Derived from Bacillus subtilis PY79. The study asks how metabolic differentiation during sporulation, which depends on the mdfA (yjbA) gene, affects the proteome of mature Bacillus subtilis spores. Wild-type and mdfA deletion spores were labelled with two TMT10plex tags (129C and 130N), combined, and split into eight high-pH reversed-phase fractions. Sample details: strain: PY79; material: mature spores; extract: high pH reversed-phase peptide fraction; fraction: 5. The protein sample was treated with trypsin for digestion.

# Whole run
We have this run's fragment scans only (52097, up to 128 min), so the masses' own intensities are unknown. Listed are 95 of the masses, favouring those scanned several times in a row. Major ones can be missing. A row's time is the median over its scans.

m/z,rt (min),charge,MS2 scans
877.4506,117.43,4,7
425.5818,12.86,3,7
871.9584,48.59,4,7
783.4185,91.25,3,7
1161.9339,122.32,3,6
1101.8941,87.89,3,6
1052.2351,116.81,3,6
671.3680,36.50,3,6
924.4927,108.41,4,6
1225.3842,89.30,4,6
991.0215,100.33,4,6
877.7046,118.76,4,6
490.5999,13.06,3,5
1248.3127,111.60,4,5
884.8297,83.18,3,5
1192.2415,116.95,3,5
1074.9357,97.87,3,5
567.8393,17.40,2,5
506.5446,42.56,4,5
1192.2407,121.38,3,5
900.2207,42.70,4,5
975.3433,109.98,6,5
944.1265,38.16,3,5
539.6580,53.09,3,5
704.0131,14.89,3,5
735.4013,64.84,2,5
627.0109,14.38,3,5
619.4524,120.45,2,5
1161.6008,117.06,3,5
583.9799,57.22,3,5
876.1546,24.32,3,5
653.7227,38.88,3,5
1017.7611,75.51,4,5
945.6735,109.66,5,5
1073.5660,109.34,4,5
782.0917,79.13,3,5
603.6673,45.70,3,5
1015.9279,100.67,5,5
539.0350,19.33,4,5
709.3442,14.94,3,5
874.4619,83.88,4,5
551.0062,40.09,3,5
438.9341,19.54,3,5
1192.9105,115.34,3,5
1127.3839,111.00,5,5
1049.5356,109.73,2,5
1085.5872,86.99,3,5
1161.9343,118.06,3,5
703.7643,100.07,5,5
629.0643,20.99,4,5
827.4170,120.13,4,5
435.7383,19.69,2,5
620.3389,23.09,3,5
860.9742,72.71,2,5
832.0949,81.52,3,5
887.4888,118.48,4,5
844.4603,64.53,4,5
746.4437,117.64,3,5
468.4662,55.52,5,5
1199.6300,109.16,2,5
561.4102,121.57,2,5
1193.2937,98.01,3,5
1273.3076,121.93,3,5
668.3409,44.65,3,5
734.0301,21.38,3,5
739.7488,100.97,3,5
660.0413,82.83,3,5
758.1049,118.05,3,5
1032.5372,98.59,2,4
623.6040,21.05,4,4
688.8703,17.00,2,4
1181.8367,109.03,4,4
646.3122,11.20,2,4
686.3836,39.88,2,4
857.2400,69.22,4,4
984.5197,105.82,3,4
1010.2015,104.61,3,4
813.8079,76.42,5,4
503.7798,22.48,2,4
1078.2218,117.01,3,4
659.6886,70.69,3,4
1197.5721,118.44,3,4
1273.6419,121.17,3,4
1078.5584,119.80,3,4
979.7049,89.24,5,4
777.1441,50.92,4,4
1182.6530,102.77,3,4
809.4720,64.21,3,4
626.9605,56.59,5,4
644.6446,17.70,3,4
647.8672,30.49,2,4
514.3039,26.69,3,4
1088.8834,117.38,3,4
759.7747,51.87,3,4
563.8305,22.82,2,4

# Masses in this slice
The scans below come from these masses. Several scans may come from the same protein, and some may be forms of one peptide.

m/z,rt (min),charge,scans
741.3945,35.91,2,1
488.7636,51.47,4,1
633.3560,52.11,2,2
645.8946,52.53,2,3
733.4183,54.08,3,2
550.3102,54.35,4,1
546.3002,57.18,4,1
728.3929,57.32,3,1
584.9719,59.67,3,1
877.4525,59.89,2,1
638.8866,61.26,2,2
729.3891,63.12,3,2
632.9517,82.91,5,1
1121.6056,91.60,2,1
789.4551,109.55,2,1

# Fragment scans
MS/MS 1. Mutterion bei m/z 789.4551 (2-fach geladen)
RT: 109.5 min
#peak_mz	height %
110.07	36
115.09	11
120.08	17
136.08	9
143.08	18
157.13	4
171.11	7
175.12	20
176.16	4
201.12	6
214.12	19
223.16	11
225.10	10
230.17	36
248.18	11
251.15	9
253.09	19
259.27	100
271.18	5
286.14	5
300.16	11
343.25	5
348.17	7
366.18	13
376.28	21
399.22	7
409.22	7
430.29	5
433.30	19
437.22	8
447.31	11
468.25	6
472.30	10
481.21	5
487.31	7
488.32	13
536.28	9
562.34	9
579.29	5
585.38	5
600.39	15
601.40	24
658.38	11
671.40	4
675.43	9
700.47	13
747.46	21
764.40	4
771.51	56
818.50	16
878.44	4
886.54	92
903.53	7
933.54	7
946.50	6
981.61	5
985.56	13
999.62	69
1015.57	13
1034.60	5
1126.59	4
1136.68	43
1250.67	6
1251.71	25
Peak assignments: nothing assigned
ID: not identified

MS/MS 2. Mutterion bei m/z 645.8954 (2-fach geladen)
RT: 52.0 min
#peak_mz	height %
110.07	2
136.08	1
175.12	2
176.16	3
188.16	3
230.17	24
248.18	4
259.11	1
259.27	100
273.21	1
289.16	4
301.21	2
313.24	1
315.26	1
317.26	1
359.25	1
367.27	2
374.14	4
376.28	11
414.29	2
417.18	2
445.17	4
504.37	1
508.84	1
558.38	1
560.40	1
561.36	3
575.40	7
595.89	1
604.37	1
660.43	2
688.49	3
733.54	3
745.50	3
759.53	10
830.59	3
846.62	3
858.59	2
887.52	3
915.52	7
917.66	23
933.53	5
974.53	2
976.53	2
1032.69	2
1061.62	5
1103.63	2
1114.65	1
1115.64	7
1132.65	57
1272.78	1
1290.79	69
Peak assignments: nothing assigned
ID: no confident match

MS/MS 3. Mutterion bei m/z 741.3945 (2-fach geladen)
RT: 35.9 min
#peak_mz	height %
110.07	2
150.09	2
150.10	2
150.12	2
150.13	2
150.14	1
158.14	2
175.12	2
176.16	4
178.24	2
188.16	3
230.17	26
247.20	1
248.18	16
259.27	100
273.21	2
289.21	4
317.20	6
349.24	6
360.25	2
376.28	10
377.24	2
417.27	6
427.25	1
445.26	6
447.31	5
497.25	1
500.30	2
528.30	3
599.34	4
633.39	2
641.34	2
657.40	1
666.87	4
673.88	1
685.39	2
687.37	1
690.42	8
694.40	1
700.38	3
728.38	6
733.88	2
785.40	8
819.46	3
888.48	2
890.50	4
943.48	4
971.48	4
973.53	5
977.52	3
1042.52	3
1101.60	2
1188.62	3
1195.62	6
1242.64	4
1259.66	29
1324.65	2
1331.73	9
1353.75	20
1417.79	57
Peak assignments: 376.28 = y1 | 447.31 = y2 | 633.39 = y3 | 690.42 = y4 | 819.46 = y5 | 890.50 = y6 | 317.20 = b1 | 445.26 = b2 | 973.53 = y7-CH4SO | 1101.60 = y8-CH4SO | 427.25 = b2-H2O | 528.30 = b3-CH4SO | 599.34 = b4-CH4SO | 728.38 = b5-CH4SO | 785.40 = b6-CH4SO | 971.48 = b7-CH4SO | 1042.52 = b8-CH4SO | 289.21 = a1 | 417.27 = a2 | 230.17 = tag ion
ID: [TMT6plex]-SQM[Oxidation]AEGWAK[TMT6plex] - 90%

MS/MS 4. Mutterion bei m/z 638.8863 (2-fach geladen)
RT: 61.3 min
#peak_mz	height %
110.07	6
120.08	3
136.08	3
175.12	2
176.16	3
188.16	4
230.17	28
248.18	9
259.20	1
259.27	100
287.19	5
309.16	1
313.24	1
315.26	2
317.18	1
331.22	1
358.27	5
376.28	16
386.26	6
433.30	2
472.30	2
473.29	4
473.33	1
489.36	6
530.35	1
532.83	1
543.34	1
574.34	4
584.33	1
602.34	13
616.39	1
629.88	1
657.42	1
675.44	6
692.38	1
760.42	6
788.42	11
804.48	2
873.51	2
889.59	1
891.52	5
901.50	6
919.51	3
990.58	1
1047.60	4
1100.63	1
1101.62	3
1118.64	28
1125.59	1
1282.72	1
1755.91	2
Peak assignments: 376.28 = y1 | 489.36 = y2 | 675.44 = y3 | 804.48 = y4 | 891.52 = y5 | 990.58 = y6 | 287.19 = b1 | 386.26 = b2 | 473.29 = b3 | 602.34 = b4 | 788.42 = b5 | 901.50 = b6 | 873.51 = y5-H2O | 584.33 = b4-H2O | 259.20 = a1 | 358.27 = a2 | 574.34 = a4 | 760.42 = a5 | 629.88 = precursor-H2O++ | 230.17 = tag ion
ID: [TMT6plex]-GVSEWLK[TMT6plex] - 99%

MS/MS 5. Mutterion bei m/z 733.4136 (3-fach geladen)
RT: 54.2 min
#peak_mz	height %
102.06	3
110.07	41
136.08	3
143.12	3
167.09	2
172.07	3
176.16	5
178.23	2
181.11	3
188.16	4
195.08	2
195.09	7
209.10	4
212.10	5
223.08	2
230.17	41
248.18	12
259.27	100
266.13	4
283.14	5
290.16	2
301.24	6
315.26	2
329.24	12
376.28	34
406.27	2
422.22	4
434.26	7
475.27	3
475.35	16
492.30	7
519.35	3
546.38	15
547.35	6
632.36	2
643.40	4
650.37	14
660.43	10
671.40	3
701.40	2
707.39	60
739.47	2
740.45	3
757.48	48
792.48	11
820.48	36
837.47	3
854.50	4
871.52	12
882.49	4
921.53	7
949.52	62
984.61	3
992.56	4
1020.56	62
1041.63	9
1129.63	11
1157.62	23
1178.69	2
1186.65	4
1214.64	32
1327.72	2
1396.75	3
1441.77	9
Peak assignments: 376.28 = y1 | 475.35 = y2 | 546.38 = y3 | 660.43 = y4 | 757.48 = y5 | 871.52 = y6 | 984.61 = y7 | 1041.63 = y8 | 1178.69 = y9 | 329.24 = b1 | 492.30 = b2 | 650.37 = b4 | 707.39 = b5 | 820.48 = b6 | 949.52 = b7 | 1020.56 = b8 | 1157.62 = b9 | 1214.64 = b10 | 1327.72 = b11 | 1441.77 = b12 | 643.40 = y4-NH3 | 740.45 = y5-NH3 | 854.50 = y6-NH3 | 632.36 = b4-H2O | 301.24 = a1 | 792.48 = a6 | 921.53 = a7 | 992.56 = a8 | 1129.63 = a9 | 1186.65 = a10 | 167.09 = int HG-CO | 181.11 = int AH-CO | 195.09 = int HG | 209.10 = int AH | 212.10 = int NP | 266.13 = int AHG | 283.14 = int PNA | 422.22 = int HGLN | 102.06 = Imm-E | 110.07 = Imm-H | 136.08 = Imm-Y | 230.17 = tag ion
ID: [TMT6plex]-VYSAGIEAHGLNPNAVK[TMT6plex] - 99%

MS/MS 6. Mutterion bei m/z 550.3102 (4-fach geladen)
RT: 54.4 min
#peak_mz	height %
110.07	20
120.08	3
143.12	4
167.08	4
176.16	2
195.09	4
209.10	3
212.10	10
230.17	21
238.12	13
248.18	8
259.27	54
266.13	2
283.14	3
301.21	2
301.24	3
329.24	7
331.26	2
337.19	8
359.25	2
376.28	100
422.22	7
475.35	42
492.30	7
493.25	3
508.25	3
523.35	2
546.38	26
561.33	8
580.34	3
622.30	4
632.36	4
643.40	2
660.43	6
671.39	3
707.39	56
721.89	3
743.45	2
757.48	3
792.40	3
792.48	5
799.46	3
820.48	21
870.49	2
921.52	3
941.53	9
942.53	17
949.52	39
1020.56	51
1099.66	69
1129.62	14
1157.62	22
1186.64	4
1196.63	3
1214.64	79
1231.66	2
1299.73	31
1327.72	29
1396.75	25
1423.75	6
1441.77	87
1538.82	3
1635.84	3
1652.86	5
The same neutral mass as scan 5, in a different charge state and at about the same time. The peaks in common include that scan's b10, b11, b12, y1, y2, y3, y4 and y5.
Peak assignments: 376.28 = y1 | 475.35 = y2 | 546.38 = y3 | 660.43 = y4 | 757.48 = y5 | 329.24 = b1 | 492.30 = b2 | 707.39 = b5 | 820.48 = b6 | 949.52 = b7 | 1020.56 = b8 | 1157.62 = b9 | 1214.64 = b10 | 1327.72 = b11 | 1441.77 = b12 | 1538.82 = b13 | 1652.86 = b14 | 359.25 = y1-NH3 | 643.40 = y4-NH3 | 561.33 = b3-H2O | 632.36 = b4-H2O | 1196.63 = b10-H2O | 1423.75 = b12-H2O | 1635.84 = b14-NH3 | 301.24 = a1 | 792.48 = a6 | 921.52 = a7 | 1129.62 = a9 | 1186.64 = a10 | 1299.73 = a11 | 195.09 = int HG | 209.10 = int AH | 212.10 = int NP | 266.13 = int AHG | 283.14 = int PNA | 422.22 = int HGLN | 110.07 = Imm-H | 230.17 = tag ion
ID: [TMT6plex]-VYSAGIEAHGLNPNAVK[TMT6plex] - 90%

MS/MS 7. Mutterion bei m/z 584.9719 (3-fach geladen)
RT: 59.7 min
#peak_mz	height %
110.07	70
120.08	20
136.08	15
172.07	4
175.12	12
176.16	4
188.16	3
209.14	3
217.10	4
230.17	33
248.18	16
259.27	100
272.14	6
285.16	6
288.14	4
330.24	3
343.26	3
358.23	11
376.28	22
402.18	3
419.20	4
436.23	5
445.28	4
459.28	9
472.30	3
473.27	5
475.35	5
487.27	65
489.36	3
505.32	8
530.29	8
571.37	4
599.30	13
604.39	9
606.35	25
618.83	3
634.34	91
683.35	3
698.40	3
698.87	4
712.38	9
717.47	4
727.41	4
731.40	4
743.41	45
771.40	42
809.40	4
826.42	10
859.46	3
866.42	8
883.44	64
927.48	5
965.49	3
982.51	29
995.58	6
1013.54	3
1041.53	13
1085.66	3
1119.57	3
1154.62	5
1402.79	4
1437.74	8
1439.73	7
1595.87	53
Peak assignments: 175.12 = y1 | 436.23 = y3 | 599.30 = y4 | 712.38 = y5 | 826.42 = y6 | 883.44 = y7 | 982.51 = y8 | 1119.57 = y9 | 358.23 = b1 | 487.27 = b2 | 634.34 = b3 | 771.40 = b4 | 1041.53 = b7 | 1154.62 = b8 | 272.14 = y2-NH3 | 419.20 = y3-NH3 | 809.40 = y6-NH3 | 866.42 = y7-NH3 | 965.49 = y8-NH3 | 330.24 = a1 | 459.28 = a2 | 606.35 = a3 | 743.41 = a4 | 1013.54 = a7 | 172.07 = int GN | 285.16 = int GNL | 110.07 = Imm-H | 120.08 = Imm-F | 136.08 = Imm-Y | 230.17 = tag ion
ID: [TMT6plex]-QEFHVGNLYFNR - 99%

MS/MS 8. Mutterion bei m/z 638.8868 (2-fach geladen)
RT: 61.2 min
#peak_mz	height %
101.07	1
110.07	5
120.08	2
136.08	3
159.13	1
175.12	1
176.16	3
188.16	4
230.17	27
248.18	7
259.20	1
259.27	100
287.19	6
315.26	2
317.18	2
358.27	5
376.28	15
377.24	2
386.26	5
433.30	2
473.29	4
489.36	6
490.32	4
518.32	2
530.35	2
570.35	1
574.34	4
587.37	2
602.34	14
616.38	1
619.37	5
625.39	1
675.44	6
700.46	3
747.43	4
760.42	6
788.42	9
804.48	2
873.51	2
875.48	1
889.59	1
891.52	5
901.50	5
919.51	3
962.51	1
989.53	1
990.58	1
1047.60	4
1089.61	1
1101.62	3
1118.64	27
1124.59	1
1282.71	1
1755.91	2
Same precursor as scan 4 and at about the same time. Recurring here: scan 4's b5, b6, y1, y2, y3, y4, y5 and y6.
Peak assignments: 376.28 = y1 | 489.36 = y2 | 675.44 = y3 | 804.48 = y4 | 891.52 = y5 | 990.58 = y6 | 287.19 = b1 | 386.26 = b2 | 473.29 = b3 | 602.34 = b4 | 788.42 = b5 | 901.50 = b6 | 873.51 = y5-H2O | 259.20 = a1 | 358.27 = a2 | 574.34 = a4 | 760.42 = a5 | 230.17 = tag ion
ID: [TMT6plex]-GVSEWLK[TMT6plex] - 99%

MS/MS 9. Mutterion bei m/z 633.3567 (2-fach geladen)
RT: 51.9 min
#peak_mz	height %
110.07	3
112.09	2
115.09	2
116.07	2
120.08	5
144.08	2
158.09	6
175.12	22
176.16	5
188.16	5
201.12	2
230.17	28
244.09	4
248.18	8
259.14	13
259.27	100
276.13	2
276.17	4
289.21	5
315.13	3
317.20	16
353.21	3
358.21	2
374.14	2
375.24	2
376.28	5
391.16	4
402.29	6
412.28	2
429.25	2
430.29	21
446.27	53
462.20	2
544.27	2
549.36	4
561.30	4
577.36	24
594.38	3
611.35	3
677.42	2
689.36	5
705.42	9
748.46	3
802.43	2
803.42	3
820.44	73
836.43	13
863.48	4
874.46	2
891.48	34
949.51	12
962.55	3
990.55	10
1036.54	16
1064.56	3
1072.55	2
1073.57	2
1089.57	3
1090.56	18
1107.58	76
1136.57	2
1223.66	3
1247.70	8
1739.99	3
Peak assignments: 175.12 = y1 | 276.17 = y2 | 375.24 = y3 | 446.27 = y4 | 561.30 = y5 | 689.36 = y6 | 836.43 = y7 | 949.51 = y8 | 317.20 = b1 | 430.29 = b2 | 577.36 = b3 | 705.42 = b4 | 820.44 = b5 | 891.48 = b6 | 990.55 = b7 | 158.09 = y1-NH3 | 259.14 = y2-NH3 | 358.21 = y3-NH3 | 429.25 = y4-NH3 | 544.27 = y5-NH3 | 412.28 = b2-H2O | 802.43 = b5-H2O | 803.42 = b5-NH3 | 874.46 = b6-NH3 | 289.21 = a1 | 402.29 = a2 | 549.36 = a3 | 677.42 = a4 | 863.48 = a6 | 962.55 = a7 | 201.12 = int VT | 244.09 = int QD | 276.13 = int FQ | 315.13 = int QDA | 391.16 = int FQD | 462.20 = int FQDA | 112.09 = Imm-R-NH3 | 120.08 = Imm-F | 230.17 = tag ion
ID: [TMT6plex]-SLFQDAVTR - 99%

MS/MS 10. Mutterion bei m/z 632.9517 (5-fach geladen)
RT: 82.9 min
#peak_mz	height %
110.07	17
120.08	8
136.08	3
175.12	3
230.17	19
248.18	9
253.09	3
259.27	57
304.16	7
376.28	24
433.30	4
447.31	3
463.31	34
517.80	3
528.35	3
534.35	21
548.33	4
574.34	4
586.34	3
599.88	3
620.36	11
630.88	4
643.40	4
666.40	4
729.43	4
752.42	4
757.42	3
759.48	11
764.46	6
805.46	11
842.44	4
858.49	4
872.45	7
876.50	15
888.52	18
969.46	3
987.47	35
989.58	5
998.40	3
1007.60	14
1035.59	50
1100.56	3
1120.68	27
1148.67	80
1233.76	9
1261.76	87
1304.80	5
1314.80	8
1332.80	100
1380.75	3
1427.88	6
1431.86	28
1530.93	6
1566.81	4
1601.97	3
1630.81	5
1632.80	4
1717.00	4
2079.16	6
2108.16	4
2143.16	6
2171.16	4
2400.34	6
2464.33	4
Peak assignments: 376.28 = y1 | 463.31 = y2 | 534.35 = y3 | 805.46 = y6 | 876.50 = y7 | 989.58 = y8 | 1630.81 = y15 | 759.48 = b3 | 888.52 = b4 | 1035.59 = b5 | 1148.67 = b6 | 1261.76 = b7 | 1332.80 = b8 | 1431.86 = b9 | 1530.93 = b10 | 1601.97 = b11 | 1717.00 = b12 | 858.49 = y7-H2O | 1380.75 = y13-CH4SO | 1566.81 = y15-CH4SO | 2108.16 = y20-H2O | 2464.33 = b21-CH4SO | 1007.60 = a5 | 1120.68 = a6 | 1233.76 = a7 | 1304.80 = a8 | 110.07 = Imm-H | 120.08 = Imm-F | 230.17 = tag ion
ID: [TMT6plex]-GK[TMT6plex]DEFILAVVADGM[Oxidation]GGHLAGDVASK[TMT6plex] - 99%

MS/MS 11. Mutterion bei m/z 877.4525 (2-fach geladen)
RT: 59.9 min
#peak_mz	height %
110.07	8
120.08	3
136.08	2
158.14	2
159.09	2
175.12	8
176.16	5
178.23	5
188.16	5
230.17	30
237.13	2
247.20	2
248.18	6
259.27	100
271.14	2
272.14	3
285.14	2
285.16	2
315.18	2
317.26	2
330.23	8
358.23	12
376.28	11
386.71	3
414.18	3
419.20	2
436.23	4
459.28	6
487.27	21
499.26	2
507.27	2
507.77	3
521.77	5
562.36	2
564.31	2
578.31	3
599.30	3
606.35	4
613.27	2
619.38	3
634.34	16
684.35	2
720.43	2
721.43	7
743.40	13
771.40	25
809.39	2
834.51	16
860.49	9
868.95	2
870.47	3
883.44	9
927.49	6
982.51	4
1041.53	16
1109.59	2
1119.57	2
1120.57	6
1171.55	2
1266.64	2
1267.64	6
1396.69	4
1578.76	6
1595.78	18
Peak assignments: 175.12 = y1 | 436.23 = y3 | 599.30 = y4 | 883.44 = y7 | 982.51 = y8 | 1119.57 = y9 | 1266.64 = y10 | 358.23 = b1 | 487.27 = b2 | 634.34 = b3 | 771.40 = b4 | 870.47 = b5 | 927.49 = b6 | 1041.53 = b7 | 272.14 = y2-NH3 | 419.20 = y3-NH3 | 809.39 = y6-NH3 | 330.23 = a1 | 459.28 = a2 | 606.35 = a3 | 743.40 = a4 | 271.14 = int VGN | 285.16 = int GNL | 414.18 = int EFH | 110.07 = Imm-H | 120.08 = Imm-F | 136.08 = Imm-Y | 230.17 = tag ion | 1120.57 = y9 M+1 | 1267.64 = y10 M+1
ID: [TMT6plex]-QEFHVGNLYFNR via the M+1 peak - 99%

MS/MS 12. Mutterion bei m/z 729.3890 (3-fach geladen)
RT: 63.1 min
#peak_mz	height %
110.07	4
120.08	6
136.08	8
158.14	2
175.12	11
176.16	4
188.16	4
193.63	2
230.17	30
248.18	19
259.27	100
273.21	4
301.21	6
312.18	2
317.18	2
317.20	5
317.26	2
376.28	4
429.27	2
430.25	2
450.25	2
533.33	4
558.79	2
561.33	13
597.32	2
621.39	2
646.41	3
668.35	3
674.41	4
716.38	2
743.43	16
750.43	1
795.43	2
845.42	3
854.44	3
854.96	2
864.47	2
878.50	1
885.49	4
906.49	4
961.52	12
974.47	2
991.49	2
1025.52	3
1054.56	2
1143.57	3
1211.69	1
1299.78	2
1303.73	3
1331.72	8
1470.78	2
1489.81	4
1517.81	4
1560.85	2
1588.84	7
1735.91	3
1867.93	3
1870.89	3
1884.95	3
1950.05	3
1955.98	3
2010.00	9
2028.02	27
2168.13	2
Peak assignments: 175.12 = y1 | 450.25 = y3 | 597.32 = y4 | 668.35 = y5 | 854.44 = y6 | 1211.69 = y7 | 1884.95 = y13 | 301.21 = b1 | 429.27 = b2 | 716.38 = b5 | 845.42 = b6 | 974.47 = b7 | 1331.72 = b8 | 1517.81 = b9 | 1588.84 = b10 | 1735.91 = b11 | 1867.93 = y13-NH3 | 273.21 = a1 | 1303.73 = a8 | 1489.81 = a9 | 1560.85 = a10 | 120.08 = Imm-F | 230.17 = tag ion
ID: [TMT6plex]-AQGTEEEK[TMT6plex]WAFFQR via the M+1 peak - 99%

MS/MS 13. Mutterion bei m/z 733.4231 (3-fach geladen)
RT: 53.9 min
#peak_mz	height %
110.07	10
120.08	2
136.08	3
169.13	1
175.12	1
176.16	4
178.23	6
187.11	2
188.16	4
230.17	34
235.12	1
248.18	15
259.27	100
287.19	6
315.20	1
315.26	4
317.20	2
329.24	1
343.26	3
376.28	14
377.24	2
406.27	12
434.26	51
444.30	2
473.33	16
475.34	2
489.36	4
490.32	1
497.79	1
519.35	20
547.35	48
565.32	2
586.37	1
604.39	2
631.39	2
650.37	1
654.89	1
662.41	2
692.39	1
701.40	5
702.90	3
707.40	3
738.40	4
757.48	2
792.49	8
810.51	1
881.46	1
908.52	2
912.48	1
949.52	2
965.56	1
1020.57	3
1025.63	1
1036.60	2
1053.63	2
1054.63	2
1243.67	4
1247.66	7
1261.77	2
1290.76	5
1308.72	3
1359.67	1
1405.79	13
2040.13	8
Same precursor as scan 5 and at about the same time. Shared peaks include that scan's b1, b4, b5, b7, b8, y1, y2 and y5.
Peak assignments: 376.28 = y1 | 475.34 = y2 | 757.48 = y5 | 329.24 = b1 | 650.37 = b4 | 707.40 = b5 | 949.52 = b7 | 1020.57 = b8 | 110.07 = Imm-H | 136.08 = Imm-Y | 230.17 = tag ion
ID: [TMT6plex]-VYSAGIEAHGLNPNAVK[TMT6plex] - 90%

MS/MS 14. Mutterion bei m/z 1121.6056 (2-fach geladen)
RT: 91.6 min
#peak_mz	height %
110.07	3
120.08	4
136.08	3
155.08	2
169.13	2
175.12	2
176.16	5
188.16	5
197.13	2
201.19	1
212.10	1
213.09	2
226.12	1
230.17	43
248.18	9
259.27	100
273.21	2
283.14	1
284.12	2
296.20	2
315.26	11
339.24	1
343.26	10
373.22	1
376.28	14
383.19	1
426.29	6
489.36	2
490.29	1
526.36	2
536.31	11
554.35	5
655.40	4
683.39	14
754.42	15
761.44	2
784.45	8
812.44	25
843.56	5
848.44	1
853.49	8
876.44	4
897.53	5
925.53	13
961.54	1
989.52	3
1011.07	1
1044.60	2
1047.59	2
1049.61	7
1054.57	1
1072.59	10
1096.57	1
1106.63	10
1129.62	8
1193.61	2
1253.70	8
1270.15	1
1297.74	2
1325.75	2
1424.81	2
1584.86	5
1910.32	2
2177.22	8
Peak assignments: 376.28 = y1 | 536.31 = y2 | 683.39 = y3 | 754.42 = y4 | 853.49 = y5 | 1049.61 = y7 | 1106.63 = y8 | 1253.70 = y9 | 343.26 = b1 | 490.29 = b2 | 876.44 = b5 | 989.52 = b6 | 1193.61 = b8 | 426.29 = b2-CH4SO | 554.35 = b3-CH4SO | 812.44 = b5-CH4SO | 925.53 = b6-CH4SO | 1072.59 = b7-CH4SO | 1129.62 = b8-CH4SO | 1424.81 = b11-CH4SO | 315.26 = a1 | 848.44 = a5 | 296.20 = int PVV | 120.08 = Imm-F | 230.17 = tag ion
ID: [TMT6plex]-LM[Oxidation]QEEIFGPVVAFC[Carbamidomethyl]K[TMT6plex] - 99%

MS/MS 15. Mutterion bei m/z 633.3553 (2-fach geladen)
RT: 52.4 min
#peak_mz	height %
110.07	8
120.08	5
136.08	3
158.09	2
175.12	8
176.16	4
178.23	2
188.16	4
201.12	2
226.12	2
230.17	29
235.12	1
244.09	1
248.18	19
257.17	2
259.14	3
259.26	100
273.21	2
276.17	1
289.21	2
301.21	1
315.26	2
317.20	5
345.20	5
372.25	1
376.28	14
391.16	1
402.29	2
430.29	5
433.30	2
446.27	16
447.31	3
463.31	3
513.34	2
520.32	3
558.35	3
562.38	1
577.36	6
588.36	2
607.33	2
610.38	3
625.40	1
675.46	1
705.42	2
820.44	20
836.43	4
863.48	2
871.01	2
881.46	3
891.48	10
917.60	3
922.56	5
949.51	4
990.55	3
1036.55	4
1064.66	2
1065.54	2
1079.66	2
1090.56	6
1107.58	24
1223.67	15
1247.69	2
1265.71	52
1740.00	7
The same precursor as scan 9. The peaks in common include that scan's b5, b6, b7, y1, y2, y4, y7 and y8.
Peak assignments: 175.12 = y1 | 276.17 = y2 | 446.27 = y4 | 836.43 = y7 | 949.51 = y8 | 317.20 = b1 | 430.29 = b2 | 577.36 = b3 | 705.42 = b4 | 820.44 = b5 | 891.48 = b6 | 990.55 = b7 | 158.09 = y1-NH3 | 259.14 = y2-NH3 | 289.21 = a1 | 402.29 = a2 | 863.48 = a6 | 1265.71 = precursor | 391.16 = int FQD | 120.08 = Imm-F | 230.17 = tag ion
ID: [TMT6plex]-SLFQDAVTR - 99%

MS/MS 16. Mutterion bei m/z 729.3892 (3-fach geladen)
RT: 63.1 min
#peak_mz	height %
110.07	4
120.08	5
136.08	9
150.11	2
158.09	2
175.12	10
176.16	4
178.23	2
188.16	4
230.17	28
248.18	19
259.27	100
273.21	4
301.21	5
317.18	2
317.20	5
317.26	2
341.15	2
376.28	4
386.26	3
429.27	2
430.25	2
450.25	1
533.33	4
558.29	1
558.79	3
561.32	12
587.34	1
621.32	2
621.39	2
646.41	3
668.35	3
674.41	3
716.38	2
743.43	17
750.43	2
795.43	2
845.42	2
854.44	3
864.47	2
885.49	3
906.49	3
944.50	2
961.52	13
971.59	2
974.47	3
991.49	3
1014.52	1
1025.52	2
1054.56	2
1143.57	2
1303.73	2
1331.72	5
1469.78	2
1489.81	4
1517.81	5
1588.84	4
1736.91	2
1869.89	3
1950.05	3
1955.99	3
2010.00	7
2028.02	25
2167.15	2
Peak assignments: 175.12 = y1 | 450.25 = y3 | 668.35 = y5 | 854.44 = y6 | 1469.78 = y9 | 301.21 = b1 | 429.27 = b2 | 587.34 = b4 | 716.38 = b5 | 845.42 = b6 | 974.47 = b7 | 1331.72 = b8 | 1517.81 = b9 | 1588.84 = b10 | 158.09 = y1-NH3 | 273.21 = a1 | 1303.73 = a8 | 1489.81 = a9 | 120.08 = Imm-F | 230.17 = tag ion
ID: [TMT6plex]-AQGTEEEK[TMT6plex]WAFFQR via the M+1 peak - 99%

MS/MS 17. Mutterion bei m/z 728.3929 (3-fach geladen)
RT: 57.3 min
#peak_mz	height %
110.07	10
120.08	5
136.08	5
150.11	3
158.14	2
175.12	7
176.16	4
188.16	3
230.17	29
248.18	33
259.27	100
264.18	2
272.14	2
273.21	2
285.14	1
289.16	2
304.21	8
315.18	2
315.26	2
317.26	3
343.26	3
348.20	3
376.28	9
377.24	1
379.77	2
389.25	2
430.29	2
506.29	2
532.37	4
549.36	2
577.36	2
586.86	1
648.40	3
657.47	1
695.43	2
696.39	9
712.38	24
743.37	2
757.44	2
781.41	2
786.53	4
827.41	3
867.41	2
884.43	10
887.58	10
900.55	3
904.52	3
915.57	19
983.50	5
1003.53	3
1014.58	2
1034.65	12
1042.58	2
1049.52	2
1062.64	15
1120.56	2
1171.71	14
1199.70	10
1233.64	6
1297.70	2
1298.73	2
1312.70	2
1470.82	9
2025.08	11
Peak assignments: 175.12 = y1 | 289.16 = y2 | 712.38 = y5 | 827.41 = y6 | 884.43 = y7 | 983.50 = y8 | 1120.56 = y9 | 786.53 = b3 | 915.57 = b4 | 1062.64 = b5 | 1199.70 = b6 | 1470.82 = b9 | 272.14 = y2-NH3 | 867.41 = y7-NH3 | 273.21 = a1 | 887.58 = a4 | 1034.65 = a5 | 1171.71 = a6 | 110.07 = Imm-H | 120.08 = Imm-F | 136.08 = Imm-Y | 230.17 = tag ion
ID: [TMT6plex]-AK[TMT6plex]QEFHVGN[Deamidated]LYFNR via the M+1 peak - 90%

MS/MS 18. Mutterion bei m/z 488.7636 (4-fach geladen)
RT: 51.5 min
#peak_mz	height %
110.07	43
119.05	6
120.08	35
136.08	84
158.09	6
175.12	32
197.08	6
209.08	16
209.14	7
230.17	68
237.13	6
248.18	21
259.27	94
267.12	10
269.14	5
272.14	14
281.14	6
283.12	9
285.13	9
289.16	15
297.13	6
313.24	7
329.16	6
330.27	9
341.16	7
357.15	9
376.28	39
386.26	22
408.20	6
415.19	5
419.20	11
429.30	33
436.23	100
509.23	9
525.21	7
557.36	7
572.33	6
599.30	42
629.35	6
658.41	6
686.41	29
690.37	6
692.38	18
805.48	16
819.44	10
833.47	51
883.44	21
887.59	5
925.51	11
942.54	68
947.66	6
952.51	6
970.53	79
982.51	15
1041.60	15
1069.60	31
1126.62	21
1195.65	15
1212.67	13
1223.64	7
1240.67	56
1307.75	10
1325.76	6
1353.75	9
Against scan 7, the neutral mass is about 199.13 Da heavier. The peaks in common include that scan's y1, y3, y4, y7 and y8. Shifted by that mass: scan 7's b1 to 557.36 (b3 here), b2 to 686.41 (b4 here), b3 to 833.47 (b5 here), b4 to 970.53 (b6 here), b7 to 1240.67 (b9 here).
Peak assignments: 175.12 = y1 | 289.16 = y2 | 436.23 = y3 | 599.30 = y4 | 883.44 = y7 | 982.51 = y8 | 429.30 = b2 | 557.36 = b3 | 686.41 = b4 | 833.47 = b5 | 970.53 = b6 | 1069.60 = b7 | 1126.62 = b8 | 1240.67 = b9 | 1353.75 = b10 | 158.09 = y1-NH3 | 272.14 = y2-NH3 | 419.20 = y3-NH3 | 1223.64 = b9-NH3 | 658.41 = a4 | 805.48 = a5 | 942.54 = a6 | 1041.60 = a7 | 1212.67 = a9 | 1325.76 = a10 | 209.14 = int HV-CO | 237.13 = int HV | 285.13 = int FH | 408.20 = int HVGN | 110.07 = Imm-H | 120.08 = Imm-F | 136.08 = Imm-Y | 230.17 = tag ion
ID: AK[TMT6plex]QEFHVGNLYFNR - 99%

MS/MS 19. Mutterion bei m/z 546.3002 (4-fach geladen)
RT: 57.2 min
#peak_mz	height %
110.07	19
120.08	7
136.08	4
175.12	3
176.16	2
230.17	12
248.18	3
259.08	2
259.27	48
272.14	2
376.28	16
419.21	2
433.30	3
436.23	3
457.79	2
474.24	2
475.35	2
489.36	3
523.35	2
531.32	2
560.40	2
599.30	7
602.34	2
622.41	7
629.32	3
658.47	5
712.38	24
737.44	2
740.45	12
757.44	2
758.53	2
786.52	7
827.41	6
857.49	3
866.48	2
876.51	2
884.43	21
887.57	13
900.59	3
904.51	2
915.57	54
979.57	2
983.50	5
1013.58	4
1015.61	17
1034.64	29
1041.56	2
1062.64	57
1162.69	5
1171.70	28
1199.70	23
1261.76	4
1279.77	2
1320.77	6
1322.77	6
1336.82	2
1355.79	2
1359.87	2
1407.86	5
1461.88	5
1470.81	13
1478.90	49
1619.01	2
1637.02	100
Compared with scan 18, this peptide measures about 230.15 Da heavier. Recurring here: that scan's y1, y3 and y4. Shifted by that mass: scan 18's b9 to 1470.81.
Peak assignments: 175.12 = y1 | 436.23 = y3 | 599.30 = y4 | 712.38 = y5 | 827.41 = y6 | 884.43 = y7 | 983.50 = y8 | 658.47 = b2 | 786.52 = b3 | 915.57 = b4 | 1062.64 = b5 | 1199.70 = b6 | 1355.79 = b8 | 1470.81 = b9 | 272.14 = y2-NH3 | 419.21 = y3-NH3 | 758.53 = a3 | 887.57 = a4 | 1034.64 = a5 | 1171.70 = a6 | 110.07 = Imm-H | 120.08 = Imm-F | 136.08 = Imm-Y | 230.17 = tag ion
ID: [TMT6plex]-AK[TMT6plex]QEFHVGN[Deamidated]LYFNR - 99%

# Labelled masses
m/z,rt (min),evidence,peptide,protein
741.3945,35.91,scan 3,[TMT6plex]-SQM[Oxidation]AEGWAK[TMT6plex],arsC
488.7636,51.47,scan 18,AK[TMT6plex]QEFHVGNLYFNR,putC
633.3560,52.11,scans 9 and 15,[TMT6plex]-SLFQDAVTR,asnO
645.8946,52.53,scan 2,not assigned,-
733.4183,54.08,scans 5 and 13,[TMT6plex]-VYSAGIEAHGLNPNAVK[TMT6plex],arsC
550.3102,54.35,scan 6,[TMT6plex]-VYSAGIEAHGLNPNAVK[TMT6plex],arsC
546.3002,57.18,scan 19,[TMT6plex]-AK[TMT6plex]QEFHVGN[Deamidated]LYFNR,putC
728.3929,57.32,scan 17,[TMT6plex]-AK[TMT6plex]QEFHVGN[Deamidated]LYFNR via the M+1 peak,putC
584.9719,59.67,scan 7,[TMT6plex]-QEFHVGNLYFNR,putC
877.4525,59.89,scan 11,[TMT6plex]-QEFHVGNLYFNR via the M+1 peak,putC
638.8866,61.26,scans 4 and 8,[TMT6plex]-GVSEWLK[TMT6plex],asnO
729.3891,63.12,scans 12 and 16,[TMT6plex]-AQGTEEEK[TMT6plex]WAFFQR via the M+1 peak,arsC
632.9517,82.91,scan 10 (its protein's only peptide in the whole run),[TMT6plex]-GK[TMT6plex]DEFILAVVADGM[Oxidation]GGHLAGDVASK[TMT6plex],prpC (rests on one peptide)
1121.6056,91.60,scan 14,[TMT6plex]-LM[Oxidation]QEEIFGPVVAFC[Carbamidomethyl]K[TMT6plex],putC
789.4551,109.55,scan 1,not assigned,-

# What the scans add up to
- Scans 3, 5, 6, 12, 13 and 16: 3 peptides of Arsenate reductase (arsC, P45947). These scans cover residues 17-25, 34-50 and 109-122 of its 139 residues.
- Scans 4, 8, 9 and 15: 2 peptides of Asparagine synthetase [glutamine-hydrolyzing] 3 (asnO, O05272). These scans cover residues 244-252 and 543-549 of its 614 residues.
- Scans 7, 11, 14, 17, 18 and 19: 3 peptides of 1-pyrroline-5-carboxylate dehydrogenase 2 (putC, P94391). These scans cover residues 412-426 and 459-472 of its 515 residues.